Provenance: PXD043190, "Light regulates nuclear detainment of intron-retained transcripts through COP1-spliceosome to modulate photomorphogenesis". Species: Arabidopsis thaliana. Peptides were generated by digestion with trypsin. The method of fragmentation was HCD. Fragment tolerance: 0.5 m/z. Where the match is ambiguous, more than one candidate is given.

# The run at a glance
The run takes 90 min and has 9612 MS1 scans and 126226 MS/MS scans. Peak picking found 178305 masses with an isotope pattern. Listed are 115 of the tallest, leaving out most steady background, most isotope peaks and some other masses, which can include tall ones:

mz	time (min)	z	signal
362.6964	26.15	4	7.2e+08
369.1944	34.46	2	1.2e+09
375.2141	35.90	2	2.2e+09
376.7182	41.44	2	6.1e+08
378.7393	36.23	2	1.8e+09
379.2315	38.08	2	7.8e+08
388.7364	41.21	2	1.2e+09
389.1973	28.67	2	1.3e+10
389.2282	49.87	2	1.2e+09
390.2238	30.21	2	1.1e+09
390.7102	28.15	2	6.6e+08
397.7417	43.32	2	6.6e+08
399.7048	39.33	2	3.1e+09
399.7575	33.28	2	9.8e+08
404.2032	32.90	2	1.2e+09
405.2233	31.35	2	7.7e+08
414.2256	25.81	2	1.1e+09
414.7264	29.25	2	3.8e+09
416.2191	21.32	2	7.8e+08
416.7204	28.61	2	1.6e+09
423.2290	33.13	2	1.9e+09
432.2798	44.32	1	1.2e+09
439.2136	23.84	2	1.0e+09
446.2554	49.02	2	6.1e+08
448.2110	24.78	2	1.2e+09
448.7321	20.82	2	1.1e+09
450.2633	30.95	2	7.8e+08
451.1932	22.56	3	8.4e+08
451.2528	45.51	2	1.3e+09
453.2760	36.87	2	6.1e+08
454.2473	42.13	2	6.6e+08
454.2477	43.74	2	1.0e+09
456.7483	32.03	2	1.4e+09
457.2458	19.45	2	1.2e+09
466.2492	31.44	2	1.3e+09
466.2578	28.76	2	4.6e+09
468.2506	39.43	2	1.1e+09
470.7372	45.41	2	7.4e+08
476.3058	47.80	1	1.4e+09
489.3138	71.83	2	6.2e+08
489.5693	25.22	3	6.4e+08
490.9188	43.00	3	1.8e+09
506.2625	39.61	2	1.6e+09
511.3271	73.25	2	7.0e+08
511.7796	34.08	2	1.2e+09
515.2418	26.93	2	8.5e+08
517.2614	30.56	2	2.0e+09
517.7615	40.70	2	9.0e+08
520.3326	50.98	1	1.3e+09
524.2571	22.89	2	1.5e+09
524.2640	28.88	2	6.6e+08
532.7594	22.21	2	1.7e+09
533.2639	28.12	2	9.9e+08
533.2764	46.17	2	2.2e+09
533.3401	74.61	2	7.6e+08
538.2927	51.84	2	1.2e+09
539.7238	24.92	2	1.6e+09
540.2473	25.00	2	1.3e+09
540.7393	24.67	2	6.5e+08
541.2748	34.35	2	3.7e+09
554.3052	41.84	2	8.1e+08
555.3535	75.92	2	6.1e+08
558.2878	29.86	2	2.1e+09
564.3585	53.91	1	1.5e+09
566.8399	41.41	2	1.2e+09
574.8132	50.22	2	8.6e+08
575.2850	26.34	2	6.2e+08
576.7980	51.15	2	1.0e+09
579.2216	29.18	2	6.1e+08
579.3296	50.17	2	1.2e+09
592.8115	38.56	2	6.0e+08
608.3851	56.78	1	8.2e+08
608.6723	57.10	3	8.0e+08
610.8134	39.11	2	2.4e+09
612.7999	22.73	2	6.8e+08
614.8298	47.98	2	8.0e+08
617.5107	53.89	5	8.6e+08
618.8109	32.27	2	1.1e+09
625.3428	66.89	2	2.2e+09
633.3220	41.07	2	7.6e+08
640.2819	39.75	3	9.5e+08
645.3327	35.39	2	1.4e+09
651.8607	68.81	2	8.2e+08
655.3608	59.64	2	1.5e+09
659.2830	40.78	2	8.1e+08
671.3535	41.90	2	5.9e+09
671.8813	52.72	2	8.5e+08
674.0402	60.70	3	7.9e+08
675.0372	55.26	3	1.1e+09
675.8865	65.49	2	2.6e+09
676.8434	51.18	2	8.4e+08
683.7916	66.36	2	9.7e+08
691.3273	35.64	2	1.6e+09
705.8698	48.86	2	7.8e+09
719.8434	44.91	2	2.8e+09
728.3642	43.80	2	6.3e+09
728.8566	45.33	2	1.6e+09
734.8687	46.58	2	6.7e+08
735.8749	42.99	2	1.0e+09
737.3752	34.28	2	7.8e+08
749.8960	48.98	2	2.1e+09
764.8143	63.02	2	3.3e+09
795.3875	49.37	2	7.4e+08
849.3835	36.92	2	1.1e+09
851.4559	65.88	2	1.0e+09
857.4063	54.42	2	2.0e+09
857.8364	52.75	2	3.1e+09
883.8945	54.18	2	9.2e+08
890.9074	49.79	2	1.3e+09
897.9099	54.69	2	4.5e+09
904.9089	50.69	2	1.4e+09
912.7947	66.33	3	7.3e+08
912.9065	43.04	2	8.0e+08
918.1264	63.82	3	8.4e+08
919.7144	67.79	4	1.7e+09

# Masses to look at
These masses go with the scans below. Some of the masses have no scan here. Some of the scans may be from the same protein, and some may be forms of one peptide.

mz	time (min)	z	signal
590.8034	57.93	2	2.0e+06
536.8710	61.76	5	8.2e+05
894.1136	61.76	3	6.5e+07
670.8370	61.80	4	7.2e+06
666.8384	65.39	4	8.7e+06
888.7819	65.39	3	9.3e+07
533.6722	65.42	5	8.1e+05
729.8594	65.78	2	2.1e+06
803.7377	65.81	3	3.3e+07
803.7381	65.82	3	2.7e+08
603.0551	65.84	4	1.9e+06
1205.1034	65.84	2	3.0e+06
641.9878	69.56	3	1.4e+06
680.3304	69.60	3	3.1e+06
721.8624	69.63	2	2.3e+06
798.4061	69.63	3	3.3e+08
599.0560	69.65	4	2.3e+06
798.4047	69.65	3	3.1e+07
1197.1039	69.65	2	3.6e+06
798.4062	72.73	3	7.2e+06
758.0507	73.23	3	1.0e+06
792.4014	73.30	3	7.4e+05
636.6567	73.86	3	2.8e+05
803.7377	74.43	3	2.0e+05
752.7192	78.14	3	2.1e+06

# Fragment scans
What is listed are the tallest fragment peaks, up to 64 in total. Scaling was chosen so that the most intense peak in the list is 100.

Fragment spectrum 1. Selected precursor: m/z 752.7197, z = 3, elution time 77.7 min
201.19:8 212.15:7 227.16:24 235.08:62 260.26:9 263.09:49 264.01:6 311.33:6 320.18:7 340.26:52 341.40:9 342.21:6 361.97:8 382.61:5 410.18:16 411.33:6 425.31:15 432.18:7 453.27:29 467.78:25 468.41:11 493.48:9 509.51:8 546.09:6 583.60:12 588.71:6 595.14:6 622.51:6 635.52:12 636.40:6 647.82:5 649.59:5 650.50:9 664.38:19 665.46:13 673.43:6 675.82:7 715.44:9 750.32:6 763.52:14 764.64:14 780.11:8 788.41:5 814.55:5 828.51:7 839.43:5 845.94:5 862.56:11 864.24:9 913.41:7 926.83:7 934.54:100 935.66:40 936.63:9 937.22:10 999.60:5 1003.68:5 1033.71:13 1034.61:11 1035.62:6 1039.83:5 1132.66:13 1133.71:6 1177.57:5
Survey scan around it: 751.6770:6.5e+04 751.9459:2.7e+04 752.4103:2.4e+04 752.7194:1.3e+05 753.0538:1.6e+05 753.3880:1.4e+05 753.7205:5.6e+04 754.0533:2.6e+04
Best candidate: DFVPELIPNVVVPSDMDELK [99%]
From: ATP-dependent RNA helicase DEAH11, chloroplastic (At4g01020, P0CE10)
Fragment assignments:
m/z 235.08: a2
m/z 260.26: y2
m/z 263.09: b2
m/z 467.78: y8++
m/z 635.52: y5
m/z 636.40: y5 M+1
m/z 750.32: y6
m/z 814.55: b7
m/z 934.54: y8
m/z 935.66: y8 M+1
m/z 1033.71: y9
m/z 1132.66: y10
m/z 1133.71: y10 M+1

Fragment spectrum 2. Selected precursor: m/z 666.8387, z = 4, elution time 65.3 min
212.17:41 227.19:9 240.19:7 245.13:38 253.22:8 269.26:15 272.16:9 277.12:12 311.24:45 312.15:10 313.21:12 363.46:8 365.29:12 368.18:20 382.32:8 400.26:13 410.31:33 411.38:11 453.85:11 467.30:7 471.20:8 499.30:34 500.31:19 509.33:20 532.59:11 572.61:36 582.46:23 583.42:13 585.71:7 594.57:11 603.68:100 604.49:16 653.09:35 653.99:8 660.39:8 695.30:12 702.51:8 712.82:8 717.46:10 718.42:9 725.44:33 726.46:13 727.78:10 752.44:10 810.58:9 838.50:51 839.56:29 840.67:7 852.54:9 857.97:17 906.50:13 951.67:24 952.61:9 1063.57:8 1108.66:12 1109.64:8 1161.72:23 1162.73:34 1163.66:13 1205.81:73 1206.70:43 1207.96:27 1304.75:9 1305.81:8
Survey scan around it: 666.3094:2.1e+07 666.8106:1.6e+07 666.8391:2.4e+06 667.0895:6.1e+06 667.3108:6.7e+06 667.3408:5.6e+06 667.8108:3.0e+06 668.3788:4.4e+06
Best candidate: HDFVPELIPNVVVPSDMDELKDR [99%]
From: ATP-dependent RNA helicase DEAH11, chloroplastic (At4g01020, P0CE10)
Fragment assignments:
m/z 253.22: b2
m/z 272.16: y2-H2O
m/z 363.46: b6++
m/z 382.32: b3-H2O
m/z 400.26: b3
m/z 453.85: y7++
m/z 467.30: b8-H2O++
m/z 499.30: b4
m/z 653.09: y11++
m/z 660.39: y5
m/z 702.51: y12++
m/z 725.44: b6
m/z 726.46: b6 M+1
m/z 838.50: b7
m/z 839.56: b7 M+1
m/z 906.50: y7
m/z 951.67: b8
m/z 952.61: b8 M+1
m/z 1108.66: y9
m/z 1109.64: y9 M+1
m/z 1162.73: b10
m/z 1163.66: b10 M+1
m/z 1205.81: y10
m/z 1304.75: y11
m/z 1305.81: y11 M+1

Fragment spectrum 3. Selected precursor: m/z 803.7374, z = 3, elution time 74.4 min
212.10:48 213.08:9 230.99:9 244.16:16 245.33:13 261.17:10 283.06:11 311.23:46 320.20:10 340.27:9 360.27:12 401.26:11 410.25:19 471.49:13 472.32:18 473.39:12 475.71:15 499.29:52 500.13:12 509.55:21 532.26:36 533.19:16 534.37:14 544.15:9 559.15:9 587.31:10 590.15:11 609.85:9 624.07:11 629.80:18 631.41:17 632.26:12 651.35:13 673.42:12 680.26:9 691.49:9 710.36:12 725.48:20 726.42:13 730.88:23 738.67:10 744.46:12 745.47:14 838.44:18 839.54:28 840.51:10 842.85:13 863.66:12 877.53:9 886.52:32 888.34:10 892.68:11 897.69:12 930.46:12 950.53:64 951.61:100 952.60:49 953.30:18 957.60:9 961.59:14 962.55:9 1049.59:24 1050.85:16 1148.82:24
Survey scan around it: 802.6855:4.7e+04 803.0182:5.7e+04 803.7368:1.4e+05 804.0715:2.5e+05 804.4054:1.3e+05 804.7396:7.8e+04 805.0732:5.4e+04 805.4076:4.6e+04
Compared with scan 2, the neutral mass is about 255.14 Da lighter. The peaks in common include that scan's b4, b6, b7 and b8. Moved by the same mass: scan 2's y7 to 651.35 (y5 here), y10 to 950.53 (y8 here), y11 to 1049.59 (y9 here).
Best candidate: HDFVPELIPNVVVPSDM(+15.99)DELK [99%]
From: ATP-dependent RNA helicase DEAH11, chloroplastic (At4g01020, P0CE10)
Fragment assignments:
m/z 499.29: b4
m/z 500.13: b4 M+1
m/z 631.41: b11++
m/z 651.35: y5
m/z 725.48: b6
m/z 838.44: b7
m/z 950.53: y8
m/z 951.61: b8
m/z 952.60: b8 M+1
m/z 1049.59: y9

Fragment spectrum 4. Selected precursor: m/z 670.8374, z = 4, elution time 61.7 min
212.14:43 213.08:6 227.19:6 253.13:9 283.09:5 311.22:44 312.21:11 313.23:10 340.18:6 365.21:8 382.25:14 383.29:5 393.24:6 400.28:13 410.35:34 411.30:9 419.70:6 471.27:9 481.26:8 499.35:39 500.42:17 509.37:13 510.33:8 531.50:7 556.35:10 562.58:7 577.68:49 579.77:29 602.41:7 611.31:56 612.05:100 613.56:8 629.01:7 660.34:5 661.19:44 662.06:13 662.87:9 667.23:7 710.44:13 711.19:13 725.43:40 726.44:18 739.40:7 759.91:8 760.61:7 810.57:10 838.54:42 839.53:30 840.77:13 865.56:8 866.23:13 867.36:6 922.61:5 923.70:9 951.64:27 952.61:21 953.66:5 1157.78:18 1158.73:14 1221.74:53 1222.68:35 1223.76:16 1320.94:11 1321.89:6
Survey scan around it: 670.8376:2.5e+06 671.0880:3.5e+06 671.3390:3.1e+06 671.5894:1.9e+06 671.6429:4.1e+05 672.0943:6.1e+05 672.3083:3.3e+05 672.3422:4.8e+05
Against scan 2, this peptide measures about 15.99 Da heavier. Recurring here: scan 2's b2, b3, b4, b6, b7, b8 and y5. Shifted by that mass, divided by the ion's charge: that scan's y7 to 922.61, y10 to 1221.74, y11++ to 661.19, y12++ to 710.44.
Best candidate: HDFVPELIPNVVVPSDM(+15.99)DELKDR [99%]
From: ATP-dependent RNA helicase DEAH11, chloroplastic (At4g01020, P0CE10)
Fragment assignments:
m/z 253.13: b2
m/z 382.25: b3-H2O
m/z 400.28: b3
m/z 471.27: a4
m/z 481.26: b4-H2O
m/z 499.35: b4
m/z 500.42: b4 M+1
m/z 531.50: y4
m/z 577.68: y15+++
m/z 611.31: y10++
m/z 660.34: y5
m/z 661.19: y11++
m/z 710.44: y12++
m/z 725.43: b6
m/z 726.44: b6 M+1
m/z 759.91: y13++
m/z 810.57: a7 or y21+++
m/z 838.54: b7
m/z 865.56: y15++
m/z 922.61: y7
m/z 923.70: a8
m/z 951.64: b8
m/z 952.61: b8 M+1
m/z 1221.74: y10
m/z 1222.68: y10 M+1

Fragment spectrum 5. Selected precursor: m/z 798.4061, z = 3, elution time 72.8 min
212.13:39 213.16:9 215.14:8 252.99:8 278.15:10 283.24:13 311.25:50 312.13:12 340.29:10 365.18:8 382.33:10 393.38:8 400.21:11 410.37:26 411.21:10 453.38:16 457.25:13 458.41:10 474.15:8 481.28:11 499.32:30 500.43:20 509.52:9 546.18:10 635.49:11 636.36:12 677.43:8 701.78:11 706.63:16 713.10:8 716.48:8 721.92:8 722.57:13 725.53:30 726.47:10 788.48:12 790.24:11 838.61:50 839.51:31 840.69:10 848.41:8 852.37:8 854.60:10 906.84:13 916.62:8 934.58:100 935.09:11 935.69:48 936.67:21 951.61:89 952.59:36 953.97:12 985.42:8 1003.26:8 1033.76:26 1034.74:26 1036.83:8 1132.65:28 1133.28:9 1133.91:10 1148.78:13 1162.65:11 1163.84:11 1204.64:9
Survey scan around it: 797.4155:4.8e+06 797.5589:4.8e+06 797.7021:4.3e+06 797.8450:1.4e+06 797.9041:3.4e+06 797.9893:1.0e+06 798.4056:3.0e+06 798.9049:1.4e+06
Relative to scan 3, this peptide measures about 15.99 Da lighter. Recurring here: that scan's b4, b6, b7 and b8. Moved by the same mass: scan 3's y5 to 635.49, y8 to 934.58, y9 to 1033.76.
Best candidate: HDFVPELIPNVVVPSDMDELK [99%]
From: ATP-dependent RNA helicase DEAH11, chloroplastic (At4g01020, P0CE10)
Fragment assignments:
m/z 252.99: y4++
m/z 382.33: b3-H2O
m/z 400.21: b3
m/z 481.28: b4-H2O
m/z 499.32: b4
m/z 635.49: y5
m/z 713.10: y13-H2O++
m/z 725.53: b6
m/z 726.47: b6 M+1
m/z 838.61: b7
m/z 839.51: b7 M+1
m/z 916.62: y8-H2O
m/z 934.58: y8
m/z 951.61: b8
m/z 952.59: b8 M+1
m/z 1003.26: b18++
m/z 1033.76: y9
m/z 1132.65: y10
m/z 1162.65: b10
m/z 1163.84: b10 M+1

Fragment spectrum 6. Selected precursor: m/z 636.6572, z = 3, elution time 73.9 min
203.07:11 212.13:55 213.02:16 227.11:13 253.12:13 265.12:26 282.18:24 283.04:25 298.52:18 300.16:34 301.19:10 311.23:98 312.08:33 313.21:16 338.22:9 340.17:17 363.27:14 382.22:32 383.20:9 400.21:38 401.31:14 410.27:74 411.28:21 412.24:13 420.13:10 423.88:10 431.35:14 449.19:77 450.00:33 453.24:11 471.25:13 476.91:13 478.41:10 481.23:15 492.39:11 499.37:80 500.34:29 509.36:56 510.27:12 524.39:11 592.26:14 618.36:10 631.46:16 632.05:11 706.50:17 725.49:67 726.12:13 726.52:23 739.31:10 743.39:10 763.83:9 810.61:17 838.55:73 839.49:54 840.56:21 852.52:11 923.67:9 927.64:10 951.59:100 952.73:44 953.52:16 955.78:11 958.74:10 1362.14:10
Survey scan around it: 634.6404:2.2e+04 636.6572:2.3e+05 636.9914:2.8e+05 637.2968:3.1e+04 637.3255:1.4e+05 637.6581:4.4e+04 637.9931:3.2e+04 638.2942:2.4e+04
Relative to scan 5, this peptide measures about 485.25 Da lighter. Shared peaks include scan 5's b3, b4, b6, b7 and b8. Moved by the same mass: that scan's y8 to 449.19 (y4 here).
Best candidate: HDFVPELIPNVVVPSDM [99%]
From: ATP-dependent RNA helicase DEAH11, chloroplastic (At4g01020, P0CE10)
Fragment assignments:
m/z 253.12: b2
m/z 265.12: y2
m/z 363.27: b6++
m/z 382.22: b3-H2O
m/z 383.20: b3-H2O M+1
m/z 400.21: b3
m/z 401.31: b3 M+1
m/z 420.13: b7++
m/z 449.19: y4
m/z 481.23: b4-H2O
m/z 499.37: b4
m/z 500.34: b4 M+1
m/z 631.46: b11++
m/z 725.49: b6
m/z 838.55: b7
m/z 951.59: b8
m/z 952.73: b8 M+1

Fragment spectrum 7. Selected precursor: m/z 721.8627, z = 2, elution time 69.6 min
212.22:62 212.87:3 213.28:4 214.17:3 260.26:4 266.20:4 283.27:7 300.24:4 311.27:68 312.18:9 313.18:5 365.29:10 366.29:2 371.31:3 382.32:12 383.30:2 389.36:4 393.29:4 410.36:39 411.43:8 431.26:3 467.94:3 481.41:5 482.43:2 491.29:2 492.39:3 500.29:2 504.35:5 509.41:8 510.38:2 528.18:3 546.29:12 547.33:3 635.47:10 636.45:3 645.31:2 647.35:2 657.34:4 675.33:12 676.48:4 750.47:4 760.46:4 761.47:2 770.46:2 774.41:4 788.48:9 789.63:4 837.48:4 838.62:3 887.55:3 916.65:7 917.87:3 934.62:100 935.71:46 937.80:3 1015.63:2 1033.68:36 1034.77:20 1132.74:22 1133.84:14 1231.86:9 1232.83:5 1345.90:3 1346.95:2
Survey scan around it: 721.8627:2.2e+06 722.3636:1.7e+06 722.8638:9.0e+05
Compared with scan 1, the neutral mass is about 813.43 Da lighter. Recurring here: that scan's y2, y5, y6, y8, y8++, y9 and y10.
Best candidate: PNVVVPSDMDELK [99%]
From: ATP-dependent RNA helicase DEAH11, chloroplastic (At4g01020, P0CE10)
Fragment assignments:
m/z 212.22: b2
m/z 260.26: y2
m/z 283.27: a3
m/z 311.27: b3
m/z 371.31: y3-H2O
m/z 382.32: a4
m/z 389.36: y3
m/z 393.29: b4-NH3
m/z 410.36: b4
m/z 411.43: b4 M+1
m/z 467.94: y8++
m/z 481.41: a5
m/z 492.39: b5-NH3
m/z 504.35: y4
m/z 509.41: b5
m/z 510.38: b5 M+1
m/z 635.47: y5
m/z 636.45: y5 M+1
m/z 750.47: y6
m/z 837.48: y7
m/z 838.62: y7 M+1
m/z 916.65: y8-H2O
m/z 934.62: y8
m/z 935.71: y8 M+1
m/z 1015.63: y9-H2O
m/z 1033.68: y9
m/z 1034.77: y9 M+1
m/z 1132.74: y10
m/z 1133.84: y10 M+1
m/z 1231.86: y11
m/z 1232.83: y11 M+1
m/z 1345.90: y12
m/z 1346.95: y12 M+1

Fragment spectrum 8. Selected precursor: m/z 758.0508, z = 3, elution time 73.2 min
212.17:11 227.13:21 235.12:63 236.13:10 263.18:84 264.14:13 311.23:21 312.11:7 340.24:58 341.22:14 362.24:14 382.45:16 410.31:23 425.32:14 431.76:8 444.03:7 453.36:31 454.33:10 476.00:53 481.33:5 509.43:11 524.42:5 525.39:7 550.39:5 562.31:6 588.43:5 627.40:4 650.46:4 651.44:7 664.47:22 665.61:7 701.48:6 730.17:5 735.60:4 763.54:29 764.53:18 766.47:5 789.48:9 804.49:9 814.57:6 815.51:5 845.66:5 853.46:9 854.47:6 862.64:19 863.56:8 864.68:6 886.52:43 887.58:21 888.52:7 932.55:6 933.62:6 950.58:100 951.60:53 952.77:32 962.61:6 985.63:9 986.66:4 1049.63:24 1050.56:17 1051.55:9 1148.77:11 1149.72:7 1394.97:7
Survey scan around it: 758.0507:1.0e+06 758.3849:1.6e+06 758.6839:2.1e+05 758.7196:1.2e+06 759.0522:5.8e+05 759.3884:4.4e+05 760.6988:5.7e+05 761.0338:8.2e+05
Relative to scan 1, this peptide measures about 15.99 Da heavier. Shared peaks include scan 1's b2 and b7. Moved by the same mass, divided by the ion's charge: scan 1's y5 to 651.44, y6 to 766.47, y8 to 950.58, y8++ to 476.00, y9 to 1049.63.
Best candidate: DFVPELIPNVVVPSDM(+15.99)DELK [99%]
From: ATP-dependent RNA helicase DEAH11, chloroplastic (At4g01020, P0CE10)
Fragment assignments:
m/z 235.12: a2
m/z 263.18: b2
m/z 362.24: b3
m/z 476.00: y8++
m/z 525.39: y9++
m/z 588.43: b5
m/z 651.44: y5
m/z 701.48: b6
m/z 730.17: y13++
m/z 766.47: y6
m/z 814.57: b7
m/z 853.46: y7
m/z 854.47: y7 M+1
m/z 932.55: y8-H2O
m/z 950.58: y8
m/z 951.60: y8 M+1
m/z 1049.63: y9
m/z 1050.56: y9 M+1
m/z 1148.77: y10
m/z 1149.72: y10 M+1

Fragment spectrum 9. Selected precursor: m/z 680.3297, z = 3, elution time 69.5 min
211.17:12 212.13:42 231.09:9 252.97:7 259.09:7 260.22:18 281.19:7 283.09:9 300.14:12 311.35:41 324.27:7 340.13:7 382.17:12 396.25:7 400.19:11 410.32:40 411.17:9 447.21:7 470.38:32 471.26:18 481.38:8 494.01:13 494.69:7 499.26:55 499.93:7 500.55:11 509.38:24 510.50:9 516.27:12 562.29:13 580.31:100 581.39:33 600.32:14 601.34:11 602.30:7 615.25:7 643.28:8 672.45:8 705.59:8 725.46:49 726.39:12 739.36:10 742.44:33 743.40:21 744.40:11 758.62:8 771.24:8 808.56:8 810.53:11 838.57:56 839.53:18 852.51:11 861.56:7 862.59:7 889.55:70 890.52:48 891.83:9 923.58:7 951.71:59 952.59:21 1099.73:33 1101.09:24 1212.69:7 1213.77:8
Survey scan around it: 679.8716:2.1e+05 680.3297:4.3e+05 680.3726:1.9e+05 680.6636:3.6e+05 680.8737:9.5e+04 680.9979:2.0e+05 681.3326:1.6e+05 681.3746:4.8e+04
Against scan 3, the neutral mass is about 370.22 Da lighter. Recurring here: scan 3's b4, b6, b7 and b8. Moved by the same mass: scan 3's y5 to 281.19 (y2 here), y8 to 580.31 (y5 here).
Best candidate: HDFVPELIPNVVVPSDM(+15.99)D [99%]
From: ATP-dependent RNA helicase DEAH11, chloroplastic (At4g01020, P0CE10)
Fragment assignments:
m/z 281.19: y2
m/z 382.17: b3-H2O
m/z 396.25: y3
m/z 400.19: b3
m/z 481.38: b4-H2O
m/z 499.26: b4
m/z 562.29: y5-H2O
m/z 580.31: y5
m/z 581.39: y5 M+1
m/z 725.46: b6
m/z 726.39: b6 M+1
m/z 810.53: a7
m/z 838.57: b7
m/z 839.53: b7 M+1
m/z 923.58: a8
m/z 951.71: b8
m/z 952.59: b8 M+1

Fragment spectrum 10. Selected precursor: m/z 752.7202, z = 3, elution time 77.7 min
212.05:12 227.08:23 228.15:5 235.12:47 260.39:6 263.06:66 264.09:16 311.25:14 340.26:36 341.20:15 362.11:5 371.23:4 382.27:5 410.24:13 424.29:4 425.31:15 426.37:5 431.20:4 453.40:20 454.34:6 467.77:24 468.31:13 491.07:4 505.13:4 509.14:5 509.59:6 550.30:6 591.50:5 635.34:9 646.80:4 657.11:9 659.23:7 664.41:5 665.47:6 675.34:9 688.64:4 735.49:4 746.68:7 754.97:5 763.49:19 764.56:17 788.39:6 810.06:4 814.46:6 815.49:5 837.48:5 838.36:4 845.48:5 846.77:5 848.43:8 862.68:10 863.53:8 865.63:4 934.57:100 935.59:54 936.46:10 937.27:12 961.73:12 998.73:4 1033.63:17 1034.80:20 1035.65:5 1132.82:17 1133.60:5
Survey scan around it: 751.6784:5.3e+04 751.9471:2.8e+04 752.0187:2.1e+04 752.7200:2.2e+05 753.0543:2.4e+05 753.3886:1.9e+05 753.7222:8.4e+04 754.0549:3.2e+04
The same precursor as scan 1 and at about the same time. The peaks in common include that scan's b2, b7, y2, y5, y8, y8++, y9 and y10.
Best candidate: DFVPELIPNVVVPSDMDELK [75%]
From: ATP-dependent RNA helicase DEAH11, chloroplastic (At4g01020, P0CE10), if the peptide is right
Fragment assignments:
m/z 235.12: a2
m/z 260.39: y2
m/z 263.06: b2
m/z 467.77: y8++
m/z 635.34: y5
m/z 814.46: b7
m/z 837.48: y7
m/z 934.57: y8
m/z 935.59: y8 M+1
m/z 1033.63: y9
m/z 1132.82: y10

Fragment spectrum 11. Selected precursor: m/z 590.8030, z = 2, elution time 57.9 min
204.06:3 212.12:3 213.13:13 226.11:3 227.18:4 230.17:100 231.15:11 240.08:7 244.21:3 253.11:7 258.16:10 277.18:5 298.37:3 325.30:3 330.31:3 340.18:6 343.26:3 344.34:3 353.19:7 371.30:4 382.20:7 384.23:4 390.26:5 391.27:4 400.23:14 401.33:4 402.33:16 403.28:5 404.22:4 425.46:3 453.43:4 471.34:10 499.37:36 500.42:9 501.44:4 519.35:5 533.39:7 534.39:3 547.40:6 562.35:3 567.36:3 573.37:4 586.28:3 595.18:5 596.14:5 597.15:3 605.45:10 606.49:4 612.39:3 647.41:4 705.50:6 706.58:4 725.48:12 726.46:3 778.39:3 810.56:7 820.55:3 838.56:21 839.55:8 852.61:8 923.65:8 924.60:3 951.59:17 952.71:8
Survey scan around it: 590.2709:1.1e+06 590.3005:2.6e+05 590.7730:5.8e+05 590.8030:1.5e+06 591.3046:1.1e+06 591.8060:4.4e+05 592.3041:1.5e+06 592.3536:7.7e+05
Compared with scan 6, the neutral mass is about 727.36 Da lighter. Shared peaks include that scan's b2, b3, b4, b6, b7 and b8.
Best candidate: HDFVPELIPN [99%]
From: ATP-dependent RNA helicase DEAH11, chloroplastic (At4g01020, P0CE10)
Fragment assignments:
m/z 213.13: y2-NH3
m/z 230.17: y2
m/z 253.11: b2
m/z 325.30: y3-H2O
m/z 343.26: y3
m/z 382.20: b3-H2O
m/z 400.23: b3
m/z 401.33: b3 M+1
m/z 471.34: a4
m/z 499.37: b4
m/z 500.42: b4 M+1
m/z 567.36: y5-H2O
m/z 725.48: b6
m/z 726.46: b6 M+1
m/z 820.55: b7-H2O
m/z 838.56: b7
m/z 839.55: b7 M+1
m/z 951.59: b8
m/z 952.71: b8 M+1

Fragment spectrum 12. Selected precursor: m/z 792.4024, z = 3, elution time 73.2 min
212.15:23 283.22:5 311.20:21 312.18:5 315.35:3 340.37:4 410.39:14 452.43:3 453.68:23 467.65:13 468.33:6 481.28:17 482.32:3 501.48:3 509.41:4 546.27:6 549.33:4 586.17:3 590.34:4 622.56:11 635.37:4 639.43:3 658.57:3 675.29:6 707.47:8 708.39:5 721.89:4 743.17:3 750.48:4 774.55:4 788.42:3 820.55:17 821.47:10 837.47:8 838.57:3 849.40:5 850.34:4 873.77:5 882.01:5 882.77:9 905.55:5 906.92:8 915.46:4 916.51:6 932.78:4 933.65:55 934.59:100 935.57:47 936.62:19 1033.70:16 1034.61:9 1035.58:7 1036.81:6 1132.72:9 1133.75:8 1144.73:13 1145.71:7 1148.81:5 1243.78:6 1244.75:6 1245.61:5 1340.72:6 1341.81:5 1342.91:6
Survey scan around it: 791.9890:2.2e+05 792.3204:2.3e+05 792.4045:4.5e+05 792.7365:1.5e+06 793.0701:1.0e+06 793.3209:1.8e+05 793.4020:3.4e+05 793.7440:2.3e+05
Compared with scan 5, the neutral mass is about 18.01 Da lighter. The peaks in common include that scan's y5, y8, y9 and y10. Moved by the same mass: that scan's b4 to 481.28, b6 to 707.47, b7 to 820.55, b8 to 933.65, b10 to 1144.73.
Best candidate: HD(-18.01)FVPELIPNVVVPSDMDELK [65%]; HDFVPE(-18.01)LIPNVVVPSDMDELK [20%]
From: ATP-dependent RNA helicase DEAH11, chloroplastic (At4g01020, P0CE10)
Fragment assignments, taking the likeliest candidate:
m/z 467.65: b8++
m/z 481.28: b4
m/z 482.32: b4 M+1
m/z 622.56: b11++
m/z 635.37: y5
m/z 707.47: b6
m/z 750.48: y6
m/z 820.55: b7
m/z 821.47: b7 M+1
m/z 837.47: y7
m/z 838.57: y7 M+1
m/z 916.51: y8-H2O
m/z 933.65: b8
m/z 934.59: y8
m/z 935.57: y8 M+1
m/z 1033.70: y9
m/z 1034.61: y9 M+1
m/z 1132.72: y10
m/z 1133.75: y10 M+1
m/z 1144.73: b10
m/z 1145.71: b10 M+1
m/z 1243.78: b11
m/z 1244.75: b11 M+1
m/z 1342.91: b12

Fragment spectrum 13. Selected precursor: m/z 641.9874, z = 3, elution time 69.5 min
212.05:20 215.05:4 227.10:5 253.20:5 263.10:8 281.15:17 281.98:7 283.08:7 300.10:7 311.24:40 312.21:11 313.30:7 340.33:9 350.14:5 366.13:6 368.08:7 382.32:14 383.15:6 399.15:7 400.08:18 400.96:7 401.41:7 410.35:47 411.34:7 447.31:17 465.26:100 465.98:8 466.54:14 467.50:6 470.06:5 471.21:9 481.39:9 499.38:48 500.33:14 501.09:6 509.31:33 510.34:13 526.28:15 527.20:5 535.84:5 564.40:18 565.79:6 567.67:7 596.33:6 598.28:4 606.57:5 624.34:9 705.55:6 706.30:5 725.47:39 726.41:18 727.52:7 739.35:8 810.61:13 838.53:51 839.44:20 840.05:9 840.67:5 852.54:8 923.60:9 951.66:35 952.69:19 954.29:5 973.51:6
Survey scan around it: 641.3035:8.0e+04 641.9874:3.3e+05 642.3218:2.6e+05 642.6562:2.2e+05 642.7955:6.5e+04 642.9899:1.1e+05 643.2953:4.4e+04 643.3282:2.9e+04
Against scan 6, the neutral mass is about 15.99 Da heavier. The peaks in common include scan 6's b2, b4, b6, b7 and b8. Shifted by that mass: that scan's y2 to 281.15, y4 to 465.26.
Best candidate: HDFVPELIPNVVVPSDM(+15.99) [99%]
From: ATP-dependent RNA helicase DEAH11, chloroplastic (At4g01020, P0CE10)
Fragment assignments:
m/z 253.20: b2
m/z 281.15: y2
m/z 382.32: b3-H2O
m/z 447.31: y4-H2O
m/z 465.26: y4
m/z 481.39: b4-H2O
m/z 499.38: b4
m/z 500.33: b4 M+1
m/z 564.40: y5
m/z 596.33: b5
m/z 725.47: b6
m/z 726.41: b6 M+1
m/z 838.53: b7
m/z 839.44: b7 M+1
m/z 951.66: b8
m/z 952.69: b8 M+1
m/z 973.51: y9

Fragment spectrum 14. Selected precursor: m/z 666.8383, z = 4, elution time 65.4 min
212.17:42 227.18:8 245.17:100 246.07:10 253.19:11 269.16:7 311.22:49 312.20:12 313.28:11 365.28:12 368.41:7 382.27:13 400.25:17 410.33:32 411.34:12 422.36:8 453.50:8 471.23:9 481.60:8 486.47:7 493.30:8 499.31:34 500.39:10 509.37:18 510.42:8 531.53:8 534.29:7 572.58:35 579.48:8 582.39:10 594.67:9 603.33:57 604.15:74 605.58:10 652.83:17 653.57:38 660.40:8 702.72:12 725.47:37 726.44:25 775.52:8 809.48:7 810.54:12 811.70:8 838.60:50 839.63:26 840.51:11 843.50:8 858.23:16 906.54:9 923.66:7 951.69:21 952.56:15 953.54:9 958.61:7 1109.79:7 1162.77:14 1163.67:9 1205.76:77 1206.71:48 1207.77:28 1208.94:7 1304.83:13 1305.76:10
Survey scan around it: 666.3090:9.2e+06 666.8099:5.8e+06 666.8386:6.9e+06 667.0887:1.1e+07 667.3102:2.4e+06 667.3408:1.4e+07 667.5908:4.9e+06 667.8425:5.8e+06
The same precursor as scan 2 and at about the same time. Shared peaks include scan 2's b8, b10, y5, y7, y10, y11, y11++ and y12++.
Best candidate: HDFVPELIPNVVVPSDMDELKDR [99%]
From: ATP-dependent RNA helicase DEAH11, chloroplastic (At4g01020, P0CE10)
Fragment assignments:
m/z 253.19: b2
m/z 382.27: b3-H2O
m/z 400.25: b3
m/z 499.31: b4
m/z 500.39: b4 M+1
m/z 531.53: y4
m/z 652.83: y11++
m/z 660.40: y5
m/z 702.72: y12++
m/z 725.47: b6
m/z 775.52: y6
m/z 810.54: a7
m/z 838.60: b7
m/z 839.63: b7 M+1
m/z 843.50: y22+++
m/z 906.54: y7
m/z 923.66: a8
m/z 951.69: b8
m/z 952.56: b8 M+1
m/z 1162.77: b10
m/z 1163.67: b10 M+1
m/z 1205.76: y10
m/z 1206.71: y10 M+1
m/z 1304.83: y11
m/z 1305.76: y11 M+1

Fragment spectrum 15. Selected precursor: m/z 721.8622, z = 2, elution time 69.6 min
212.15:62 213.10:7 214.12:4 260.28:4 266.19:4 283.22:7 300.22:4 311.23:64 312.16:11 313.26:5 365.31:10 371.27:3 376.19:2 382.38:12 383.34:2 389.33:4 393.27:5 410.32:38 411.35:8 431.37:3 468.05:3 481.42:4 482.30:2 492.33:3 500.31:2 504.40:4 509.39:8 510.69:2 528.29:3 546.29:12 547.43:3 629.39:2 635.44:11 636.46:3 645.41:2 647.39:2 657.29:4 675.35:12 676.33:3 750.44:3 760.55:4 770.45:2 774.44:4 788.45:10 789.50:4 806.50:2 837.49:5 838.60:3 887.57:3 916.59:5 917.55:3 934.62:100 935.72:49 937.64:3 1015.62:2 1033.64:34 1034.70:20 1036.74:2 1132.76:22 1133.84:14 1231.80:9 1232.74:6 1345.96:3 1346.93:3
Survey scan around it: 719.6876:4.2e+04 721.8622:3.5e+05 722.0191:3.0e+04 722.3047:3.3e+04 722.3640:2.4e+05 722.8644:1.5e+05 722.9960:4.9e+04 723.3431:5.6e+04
Same precursor as scan 7 and at about the same time. Shared peaks include that scan's y5, y6, y7, y8, y8++, y9, y10 and y11.
Best candidate: PNVVVPSDMDELK [99%]
From: ATP-dependent RNA helicase DEAH11, chloroplastic (At4g01020, P0CE10)
Fragment assignments:
m/z 212.15: b2
m/z 260.28: y2
m/z 283.22: a3
m/z 311.23: b3
m/z 371.27: y3-H2O
m/z 382.38: a4
m/z 389.33: y3
m/z 393.27: b4-NH3
m/z 410.32: b4
m/z 411.35: b4 M+1
m/z 468.05: y8++
m/z 481.42: a5
m/z 492.33: b5-NH3
m/z 504.40: y4
m/z 509.39: b5
m/z 635.44: y5
m/z 636.46: y5 M+1
m/z 750.44: y6
m/z 837.49: y7
m/z 838.60: y7 M+1
m/z 916.59: y8-H2O
m/z 934.62: y8
m/z 935.72: y8 M+1
m/z 1015.62: y9-H2O
m/z 1033.64: y9
m/z 1034.70: y9 M+1
m/z 1132.76: y10
m/z 1133.84: y10 M+1
m/z 1231.80: y11
m/z 1232.74: y11 M+1

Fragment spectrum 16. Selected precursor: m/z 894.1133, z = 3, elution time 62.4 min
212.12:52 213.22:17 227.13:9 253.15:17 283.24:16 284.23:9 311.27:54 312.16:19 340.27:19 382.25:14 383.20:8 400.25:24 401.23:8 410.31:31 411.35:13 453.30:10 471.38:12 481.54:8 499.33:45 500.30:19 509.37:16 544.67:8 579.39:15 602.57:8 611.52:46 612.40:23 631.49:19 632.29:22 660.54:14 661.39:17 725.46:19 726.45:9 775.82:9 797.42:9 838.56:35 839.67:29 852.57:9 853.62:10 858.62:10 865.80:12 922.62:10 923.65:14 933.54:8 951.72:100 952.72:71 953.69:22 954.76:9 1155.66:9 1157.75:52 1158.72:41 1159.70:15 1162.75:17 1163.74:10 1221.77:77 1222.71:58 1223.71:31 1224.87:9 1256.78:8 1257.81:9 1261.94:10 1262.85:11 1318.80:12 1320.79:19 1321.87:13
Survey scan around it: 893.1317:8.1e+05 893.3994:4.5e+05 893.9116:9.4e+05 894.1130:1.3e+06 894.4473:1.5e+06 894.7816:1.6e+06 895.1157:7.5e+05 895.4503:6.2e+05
Same neutral mass as scan 4, in a different charge state. Shared peaks include scan 4's b4, b6, b7, b8, y5, y10, y10++ and y15++.
Best candidate: HDFVPELIPNVVVPSDM(+15.99)DELKDR [99%]
From: ATP-dependent RNA helicase DEAH11, chloroplastic (At4g01020, P0CE10)
Fragment assignments:
m/z 253.15: b2
m/z 382.25: b3-H2O
m/z 400.25: b3
m/z 401.23: b3 M+1
m/z 471.38: a4
m/z 499.33: b4
m/z 500.30: b4 M+1
m/z 611.52: y10++
m/z 631.49: b11++
m/z 660.54: y5
m/z 725.46: b6
m/z 726.45: b6 M+1
m/z 838.56: b7
m/z 865.80: y15++
m/z 923.65: a8
m/z 933.54: b8-H2O
m/z 951.72: b8
m/z 952.72: b8 M+1
m/z 1162.75: b10
m/z 1163.74: b10 M+1
m/z 1221.77: y10
m/z 1222.71: y10 M+1
m/z 1320.79: y11
m/z 1321.87: y11 M+1

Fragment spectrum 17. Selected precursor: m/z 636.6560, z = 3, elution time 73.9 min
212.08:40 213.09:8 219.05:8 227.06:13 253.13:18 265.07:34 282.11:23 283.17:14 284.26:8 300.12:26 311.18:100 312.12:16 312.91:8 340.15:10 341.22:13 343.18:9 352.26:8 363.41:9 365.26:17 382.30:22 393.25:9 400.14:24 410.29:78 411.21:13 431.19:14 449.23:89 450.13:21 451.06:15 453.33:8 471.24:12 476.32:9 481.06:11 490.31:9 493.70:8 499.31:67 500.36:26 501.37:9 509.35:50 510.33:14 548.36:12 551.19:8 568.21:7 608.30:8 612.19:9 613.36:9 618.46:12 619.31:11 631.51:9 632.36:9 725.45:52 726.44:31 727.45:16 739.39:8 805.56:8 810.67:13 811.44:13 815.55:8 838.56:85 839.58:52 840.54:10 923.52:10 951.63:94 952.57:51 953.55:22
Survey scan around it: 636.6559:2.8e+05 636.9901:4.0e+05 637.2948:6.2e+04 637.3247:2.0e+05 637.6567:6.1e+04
Same precursor as scan 6 and at about the same time. The peaks in common include scan 6's b4, b6, b6++, b7, b8, b11++, y2 and y4.
Best candidate: HDFVPELIPNVVVPSDM [99%]
From: ATP-dependent RNA helicase DEAH11, chloroplastic (At4g01020, P0CE10)
Fragment assignments:
m/z 253.13: b2
m/z 265.07: y2
m/z 352.26: y3
m/z 363.41: b6++
m/z 382.30: b3-H2O
m/z 400.14: b3
m/z 431.19: y4-H2O
m/z 449.23: y4
m/z 450.13: y4 M+1
m/z 476.32: b8++
m/z 499.31: b4
m/z 500.36: b4 M+1
m/z 548.36: y5
m/z 568.21: a5
m/z 631.51: b11++
m/z 725.45: b6
m/z 726.44: b6 M+1
m/z 838.56: b7
m/z 839.58: b7 M+1
m/z 951.63: b8
m/z 952.57: b8 M+1

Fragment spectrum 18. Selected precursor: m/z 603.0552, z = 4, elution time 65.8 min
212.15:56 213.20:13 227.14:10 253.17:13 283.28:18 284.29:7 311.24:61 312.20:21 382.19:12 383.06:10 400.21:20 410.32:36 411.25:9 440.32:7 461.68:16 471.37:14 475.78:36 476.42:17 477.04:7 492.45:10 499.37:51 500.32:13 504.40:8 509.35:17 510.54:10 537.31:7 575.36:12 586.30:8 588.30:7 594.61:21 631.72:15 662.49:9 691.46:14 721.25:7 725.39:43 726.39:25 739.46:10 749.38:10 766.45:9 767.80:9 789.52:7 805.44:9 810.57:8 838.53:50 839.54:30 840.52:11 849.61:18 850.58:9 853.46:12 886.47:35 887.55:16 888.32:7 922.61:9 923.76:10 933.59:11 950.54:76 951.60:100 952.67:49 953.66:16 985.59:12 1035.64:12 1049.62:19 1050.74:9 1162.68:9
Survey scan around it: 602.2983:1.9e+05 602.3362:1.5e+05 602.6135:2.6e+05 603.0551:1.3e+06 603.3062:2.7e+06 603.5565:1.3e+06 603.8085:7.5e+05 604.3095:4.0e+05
Same neutral mass as scan 3, at another charge, but 9 min earlier. Recurring here: that scan's b4, b6, b7, b8, b11++, y8 and y9.
Best candidate: HDFVPELIPNVVVPSDM(+15.99)DELK [99%]
From: ATP-dependent RNA helicase DEAH11, chloroplastic (At4g01020, P0CE10)
Fragment assignments:
m/z 253.17: b2
m/z 382.19: b3-H2O
m/z 400.21: b3
m/z 471.37: a4
m/z 475.78: y8++
m/z 476.42: b8++
m/z 499.37: b4
m/z 500.32: b4 M+1
m/z 504.40: y4
m/z 631.72: b11++
m/z 725.39: b6
m/z 726.39: b6 M+1
m/z 749.38: y6-NH3
m/z 766.45: y6
m/z 810.57: a7
m/z 838.53: b7
m/z 839.54: b7 M+1
m/z 853.46: y7
m/z 933.59: b8-H2O or y8-NH3
m/z 950.54: y8
m/z 951.60: b8
m/z 952.67: b8 M+1
m/z 1049.62: y9
m/z 1050.74: y9 M+1
m/z 1162.68: b10

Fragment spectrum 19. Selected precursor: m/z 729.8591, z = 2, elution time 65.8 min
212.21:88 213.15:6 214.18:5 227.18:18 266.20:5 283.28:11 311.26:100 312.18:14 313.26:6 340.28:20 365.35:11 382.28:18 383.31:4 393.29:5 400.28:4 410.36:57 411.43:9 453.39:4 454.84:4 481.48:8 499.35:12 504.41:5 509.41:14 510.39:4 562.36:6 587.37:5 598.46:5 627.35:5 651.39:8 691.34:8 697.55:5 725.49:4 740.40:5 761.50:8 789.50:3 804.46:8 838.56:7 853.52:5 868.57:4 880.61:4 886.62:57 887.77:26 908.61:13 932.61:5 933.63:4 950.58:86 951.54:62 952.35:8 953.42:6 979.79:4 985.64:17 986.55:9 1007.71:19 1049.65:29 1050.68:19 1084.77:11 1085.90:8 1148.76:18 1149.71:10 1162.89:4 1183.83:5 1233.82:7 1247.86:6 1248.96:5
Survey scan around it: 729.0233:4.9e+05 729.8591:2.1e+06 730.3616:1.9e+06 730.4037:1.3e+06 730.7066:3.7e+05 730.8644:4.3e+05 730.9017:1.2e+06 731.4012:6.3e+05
Against scan 7, the neutral mass is about 15.99 Da heavier. Recurring here: that scan's b2, b3, b4, b5 and y4. Shifted by that mass: that scan's y5 to 651.39, y7 to 853.52, y8 to 950.58, y9 to 1049.65, y10 to 1148.76.
Best candidate: PNVVVPSDM(+15.99)DELK [99%]
From: ATP-dependent RNA helicase DEAH11, chloroplastic (At4g01020, P0CE10)
Fragment assignments:
m/z 212.21: b2
m/z 283.28: a3
m/z 311.26: b3
m/z 382.28: a4
m/z 393.29: b4-NH3
m/z 410.36: b4
m/z 411.43: b4 M+1
m/z 481.48: a5
m/z 504.41: y4
m/z 509.41: b5
m/z 510.39: b5 M+1
m/z 651.39: y5
m/z 853.52: y7
m/z 932.61: y8-H2O
m/z 950.58: y8
m/z 951.54: y8 M+1
m/z 1049.65: y9
m/z 1050.68: y9 M+1
m/z 1148.76: y10
m/z 1149.71: y10 M+1
m/z 1247.86: y11
m/z 1248.96: y11 M+1

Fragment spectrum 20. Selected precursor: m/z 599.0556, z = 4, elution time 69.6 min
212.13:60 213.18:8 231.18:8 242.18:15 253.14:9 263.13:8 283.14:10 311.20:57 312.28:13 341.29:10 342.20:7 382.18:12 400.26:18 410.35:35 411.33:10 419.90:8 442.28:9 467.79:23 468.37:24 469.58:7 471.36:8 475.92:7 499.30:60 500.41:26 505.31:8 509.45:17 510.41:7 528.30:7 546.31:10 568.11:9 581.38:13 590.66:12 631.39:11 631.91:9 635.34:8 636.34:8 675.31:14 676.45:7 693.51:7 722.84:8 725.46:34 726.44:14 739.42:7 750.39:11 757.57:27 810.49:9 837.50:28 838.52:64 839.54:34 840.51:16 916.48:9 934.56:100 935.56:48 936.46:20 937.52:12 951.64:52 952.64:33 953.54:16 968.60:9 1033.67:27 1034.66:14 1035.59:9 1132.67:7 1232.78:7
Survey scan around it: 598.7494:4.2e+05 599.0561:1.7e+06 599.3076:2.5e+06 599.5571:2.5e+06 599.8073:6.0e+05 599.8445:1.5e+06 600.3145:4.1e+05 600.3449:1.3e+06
Same neutral mass as scan 5, in a different charge state, but 3 min earlier. The peaks in common include that scan's b4, b6, b7, b8, y5, y8, y9 and y10.
Best candidate: HDFVPELIPNVVVPSDMDELK [99%]
From: ATP-dependent RNA helicase DEAH11, chloroplastic (At4g01020, P0CE10)
Fragment assignments:
m/z 253.14: b2
m/z 382.18: b3-H2O
m/z 400.26: b3
m/z 471.36: a4
m/z 499.30: b4
m/z 500.41: b4 M+1
m/z 631.39: b11++
m/z 635.34: y5
m/z 725.46: b6
m/z 726.44: b6 M+1
m/z 750.39: y6
m/z 810.49: a7
m/z 837.50: y7
m/z 838.52: b7
m/z 839.54: b7 M+1
m/z 916.48: y8-H2O
m/z 934.56: y8
m/z 935.56: y8 M+1
m/z 951.64: b8
m/z 952.64: b8 M+1
m/z 1033.67: y9
m/z 1034.66: y9 M+1
m/z 1132.67: y10

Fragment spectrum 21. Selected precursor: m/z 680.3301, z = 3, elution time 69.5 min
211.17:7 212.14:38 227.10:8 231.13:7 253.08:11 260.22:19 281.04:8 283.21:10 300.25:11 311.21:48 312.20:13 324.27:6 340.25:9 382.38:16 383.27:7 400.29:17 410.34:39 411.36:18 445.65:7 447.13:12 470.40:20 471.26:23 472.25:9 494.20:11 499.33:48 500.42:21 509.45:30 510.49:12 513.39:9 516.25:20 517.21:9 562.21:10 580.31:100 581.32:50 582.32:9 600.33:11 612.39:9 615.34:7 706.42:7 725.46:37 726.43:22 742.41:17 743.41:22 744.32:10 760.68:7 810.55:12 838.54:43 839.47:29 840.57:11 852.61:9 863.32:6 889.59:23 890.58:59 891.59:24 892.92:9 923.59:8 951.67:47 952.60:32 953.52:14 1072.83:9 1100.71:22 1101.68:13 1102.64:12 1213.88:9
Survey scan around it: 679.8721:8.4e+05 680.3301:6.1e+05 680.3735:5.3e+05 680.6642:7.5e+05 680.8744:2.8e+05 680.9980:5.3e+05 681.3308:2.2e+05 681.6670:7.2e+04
The same precursor as scan 9 and at about the same time. Recurring here: scan 9's b3, b4, b6, b7, b8, y2 and y5.
Best candidate: HDFVPELIPNVVVPSDM(+15.99)D [99%]
From: ATP-dependent RNA helicase DEAH11, chloroplastic (At4g01020, P0CE10)
Fragment assignments:
m/z 253.08: b2
m/z 281.04: y2
m/z 400.29: b3
m/z 499.33: b4
m/z 500.42: b4 M+1
m/z 580.31: y5
m/z 581.32: y5 M+1
m/z 725.46: b6
m/z 726.43: b6 M+1
m/z 810.55: a7
m/z 838.54: b7
m/z 839.47: b7 M+1
m/z 923.59: a8
m/z 951.67: b8
m/z 952.60: b8 M+1

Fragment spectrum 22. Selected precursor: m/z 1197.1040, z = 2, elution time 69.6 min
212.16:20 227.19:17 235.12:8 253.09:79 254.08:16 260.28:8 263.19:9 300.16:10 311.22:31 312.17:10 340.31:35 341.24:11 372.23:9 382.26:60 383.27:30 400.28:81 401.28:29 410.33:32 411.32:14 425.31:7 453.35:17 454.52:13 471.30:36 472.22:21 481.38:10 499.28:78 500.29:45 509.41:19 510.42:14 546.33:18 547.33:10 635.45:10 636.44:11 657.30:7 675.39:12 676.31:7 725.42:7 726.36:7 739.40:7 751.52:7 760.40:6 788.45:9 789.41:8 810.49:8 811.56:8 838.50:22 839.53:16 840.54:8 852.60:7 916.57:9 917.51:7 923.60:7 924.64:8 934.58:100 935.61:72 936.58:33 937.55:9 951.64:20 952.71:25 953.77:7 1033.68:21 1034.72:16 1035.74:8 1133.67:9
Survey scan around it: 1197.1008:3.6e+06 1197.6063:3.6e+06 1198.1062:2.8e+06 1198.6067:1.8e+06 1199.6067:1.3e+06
Same neutral mass as scan 20, in a different charge state and at about the same time. Recurring here: scan 20's b3, b4, b6, b7, b8, y5, y8 and y9.
Best candidate: HDFVPELIPNVVVPSDMDELK [99%]
From: ATP-dependent RNA helicase DEAH11, chloroplastic (At4g01020, P0CE10)
Fragment assignments:
m/z 235.12: b2-H2O
m/z 253.09: b2
m/z 260.28: y2
m/z 372.23: a3
m/z 382.26: b3-H2O
m/z 400.28: b3
m/z 401.28: b3 M+1
m/z 471.30: a4
m/z 481.38: b4-H2O
m/z 499.28: b4
m/z 635.45: y5
m/z 725.42: b6
m/z 810.49: a7
m/z 838.50: b7
m/z 916.57: y8-H2O
m/z 923.60: a8
m/z 934.58: y8
m/z 935.61: y8 M+1
m/z 951.64: b8
m/z 1033.68: y9
m/z 1034.72: y9 M+1

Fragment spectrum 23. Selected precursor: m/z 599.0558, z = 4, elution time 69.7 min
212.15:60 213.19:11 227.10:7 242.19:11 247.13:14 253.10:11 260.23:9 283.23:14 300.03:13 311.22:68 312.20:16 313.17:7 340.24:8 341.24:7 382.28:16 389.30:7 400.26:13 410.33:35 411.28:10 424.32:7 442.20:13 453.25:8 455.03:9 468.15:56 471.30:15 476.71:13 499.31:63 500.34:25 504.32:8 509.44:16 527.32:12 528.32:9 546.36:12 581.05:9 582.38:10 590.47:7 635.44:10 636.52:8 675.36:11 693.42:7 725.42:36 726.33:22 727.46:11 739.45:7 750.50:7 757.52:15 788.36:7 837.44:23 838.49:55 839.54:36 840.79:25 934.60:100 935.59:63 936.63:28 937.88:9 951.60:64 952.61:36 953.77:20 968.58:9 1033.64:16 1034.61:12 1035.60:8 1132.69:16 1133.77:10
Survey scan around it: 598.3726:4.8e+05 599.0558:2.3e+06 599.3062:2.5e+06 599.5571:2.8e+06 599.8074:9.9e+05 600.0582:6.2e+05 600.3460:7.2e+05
The same neutral mass as scan 22, at another charge and at about the same time. Recurring here: that scan's b4, b6, b7, b8, y2, y5, y8 and y9.
Best candidate: HDFVPELIPNVVVPSDMDELK [99%]
From: ATP-dependent RNA helicase DEAH11, chloroplastic (At4g01020, P0CE10)
Fragment assignments:
m/z 253.10: b2
m/z 260.23: y2
m/z 382.28: b3-H2O
m/z 389.30: y3
m/z 400.26: b3
m/z 468.15: y8++
m/z 471.30: a4
m/z 499.31: b4
m/z 500.34: b4 M+1
m/z 504.32: y4
m/z 635.44: y5
m/z 725.42: b6
m/z 726.33: b6 M+1
m/z 750.50: y6
m/z 837.44: y7
m/z 838.49: b7
m/z 839.54: b7 M+1
m/z 934.60: y8
m/z 935.59: y8 M+1
m/z 951.60: b8
m/z 952.61: b8 M+1
m/z 1033.64: y9
m/z 1034.61: y9 M+1
m/z 1132.69: y10
m/z 1133.77: y10 M+1

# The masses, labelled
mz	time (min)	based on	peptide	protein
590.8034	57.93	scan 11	HDFVPELIPN	At4g01020
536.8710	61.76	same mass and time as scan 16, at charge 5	HDFVPELIPNVVVPSDM(+15.99)DELKDR	At4g01020
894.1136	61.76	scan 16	HDFVPELIPNVVVPSDM(+15.99)DELKDR	At4g01020
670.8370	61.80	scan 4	HDFVPELIPNVVVPSDM(+15.99)DELKDR	At4g01020
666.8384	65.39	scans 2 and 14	HDFVPELIPNVVVPSDMDELKDR	At4g01020
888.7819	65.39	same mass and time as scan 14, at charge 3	HDFVPELIPNVVVPSDMDELKDR	At4g01020
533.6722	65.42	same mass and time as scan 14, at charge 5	HDFVPELIPNVVVPSDMDELKDR	At4g01020
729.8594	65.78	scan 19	PNVVVPSDM(+15.99)DELK	At4g01020
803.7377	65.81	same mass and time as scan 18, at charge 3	HDFVPELIPNVVVPSDM(+15.99)DELK	At4g01020
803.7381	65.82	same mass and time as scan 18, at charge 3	HDFVPELIPNVVVPSDM(+15.99)DELK	At4g01020
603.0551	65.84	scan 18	HDFVPELIPNVVVPSDM(+15.99)DELK	At4g01020
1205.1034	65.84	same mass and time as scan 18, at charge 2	HDFVPELIPNVVVPSDM(+15.99)DELK	At4g01020
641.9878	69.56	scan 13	HDFVPELIPNVVVPSDM(+15.99)	At4g01020
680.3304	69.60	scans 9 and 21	HDFVPELIPNVVVPSDM(+15.99)D	At4g01020
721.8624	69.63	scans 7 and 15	PNVVVPSDMDELK	At4g01020
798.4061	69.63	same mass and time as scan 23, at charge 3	HDFVPELIPNVVVPSDMDELK	At4g01020
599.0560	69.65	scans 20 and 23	HDFVPELIPNVVVPSDMDELK	At4g01020
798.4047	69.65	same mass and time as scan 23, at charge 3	HDFVPELIPNVVVPSDMDELK	At4g01020
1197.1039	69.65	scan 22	HDFVPELIPNVVVPSDMDELK	At4g01020
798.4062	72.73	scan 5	HDFVPELIPNVVVPSDMDELK	At4g01020
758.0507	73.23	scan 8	DFVPELIPNVVVPSDM(+15.99)DELK	At4g01020
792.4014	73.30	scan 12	HD(-18.01)FVPELIPNVVVPSDMDELK (site uncertain)	At4g01020
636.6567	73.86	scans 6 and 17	HDFVPELIPNVVVPSDM	At4g01020
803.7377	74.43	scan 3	HDFVPELIPNVVVPSDM(+15.99)DELK	At4g01020
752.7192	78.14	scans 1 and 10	DFVPELIPNVVVPSDMDELK	At4g01020

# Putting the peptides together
- Scans 1, 2, 3, 4, 5, 6, 7, 8, 9, 11, 12, 13, 14, 15, 16, 17, 18, 19, 20, 21, 22 and 23: 7 peptides of ATP-dependent RNA helicase DEAH11, chloroplastic (At4g01020, P0CE10). These scans cover residues 156-178 of its 1787 residues. Scan 10 may belong here too.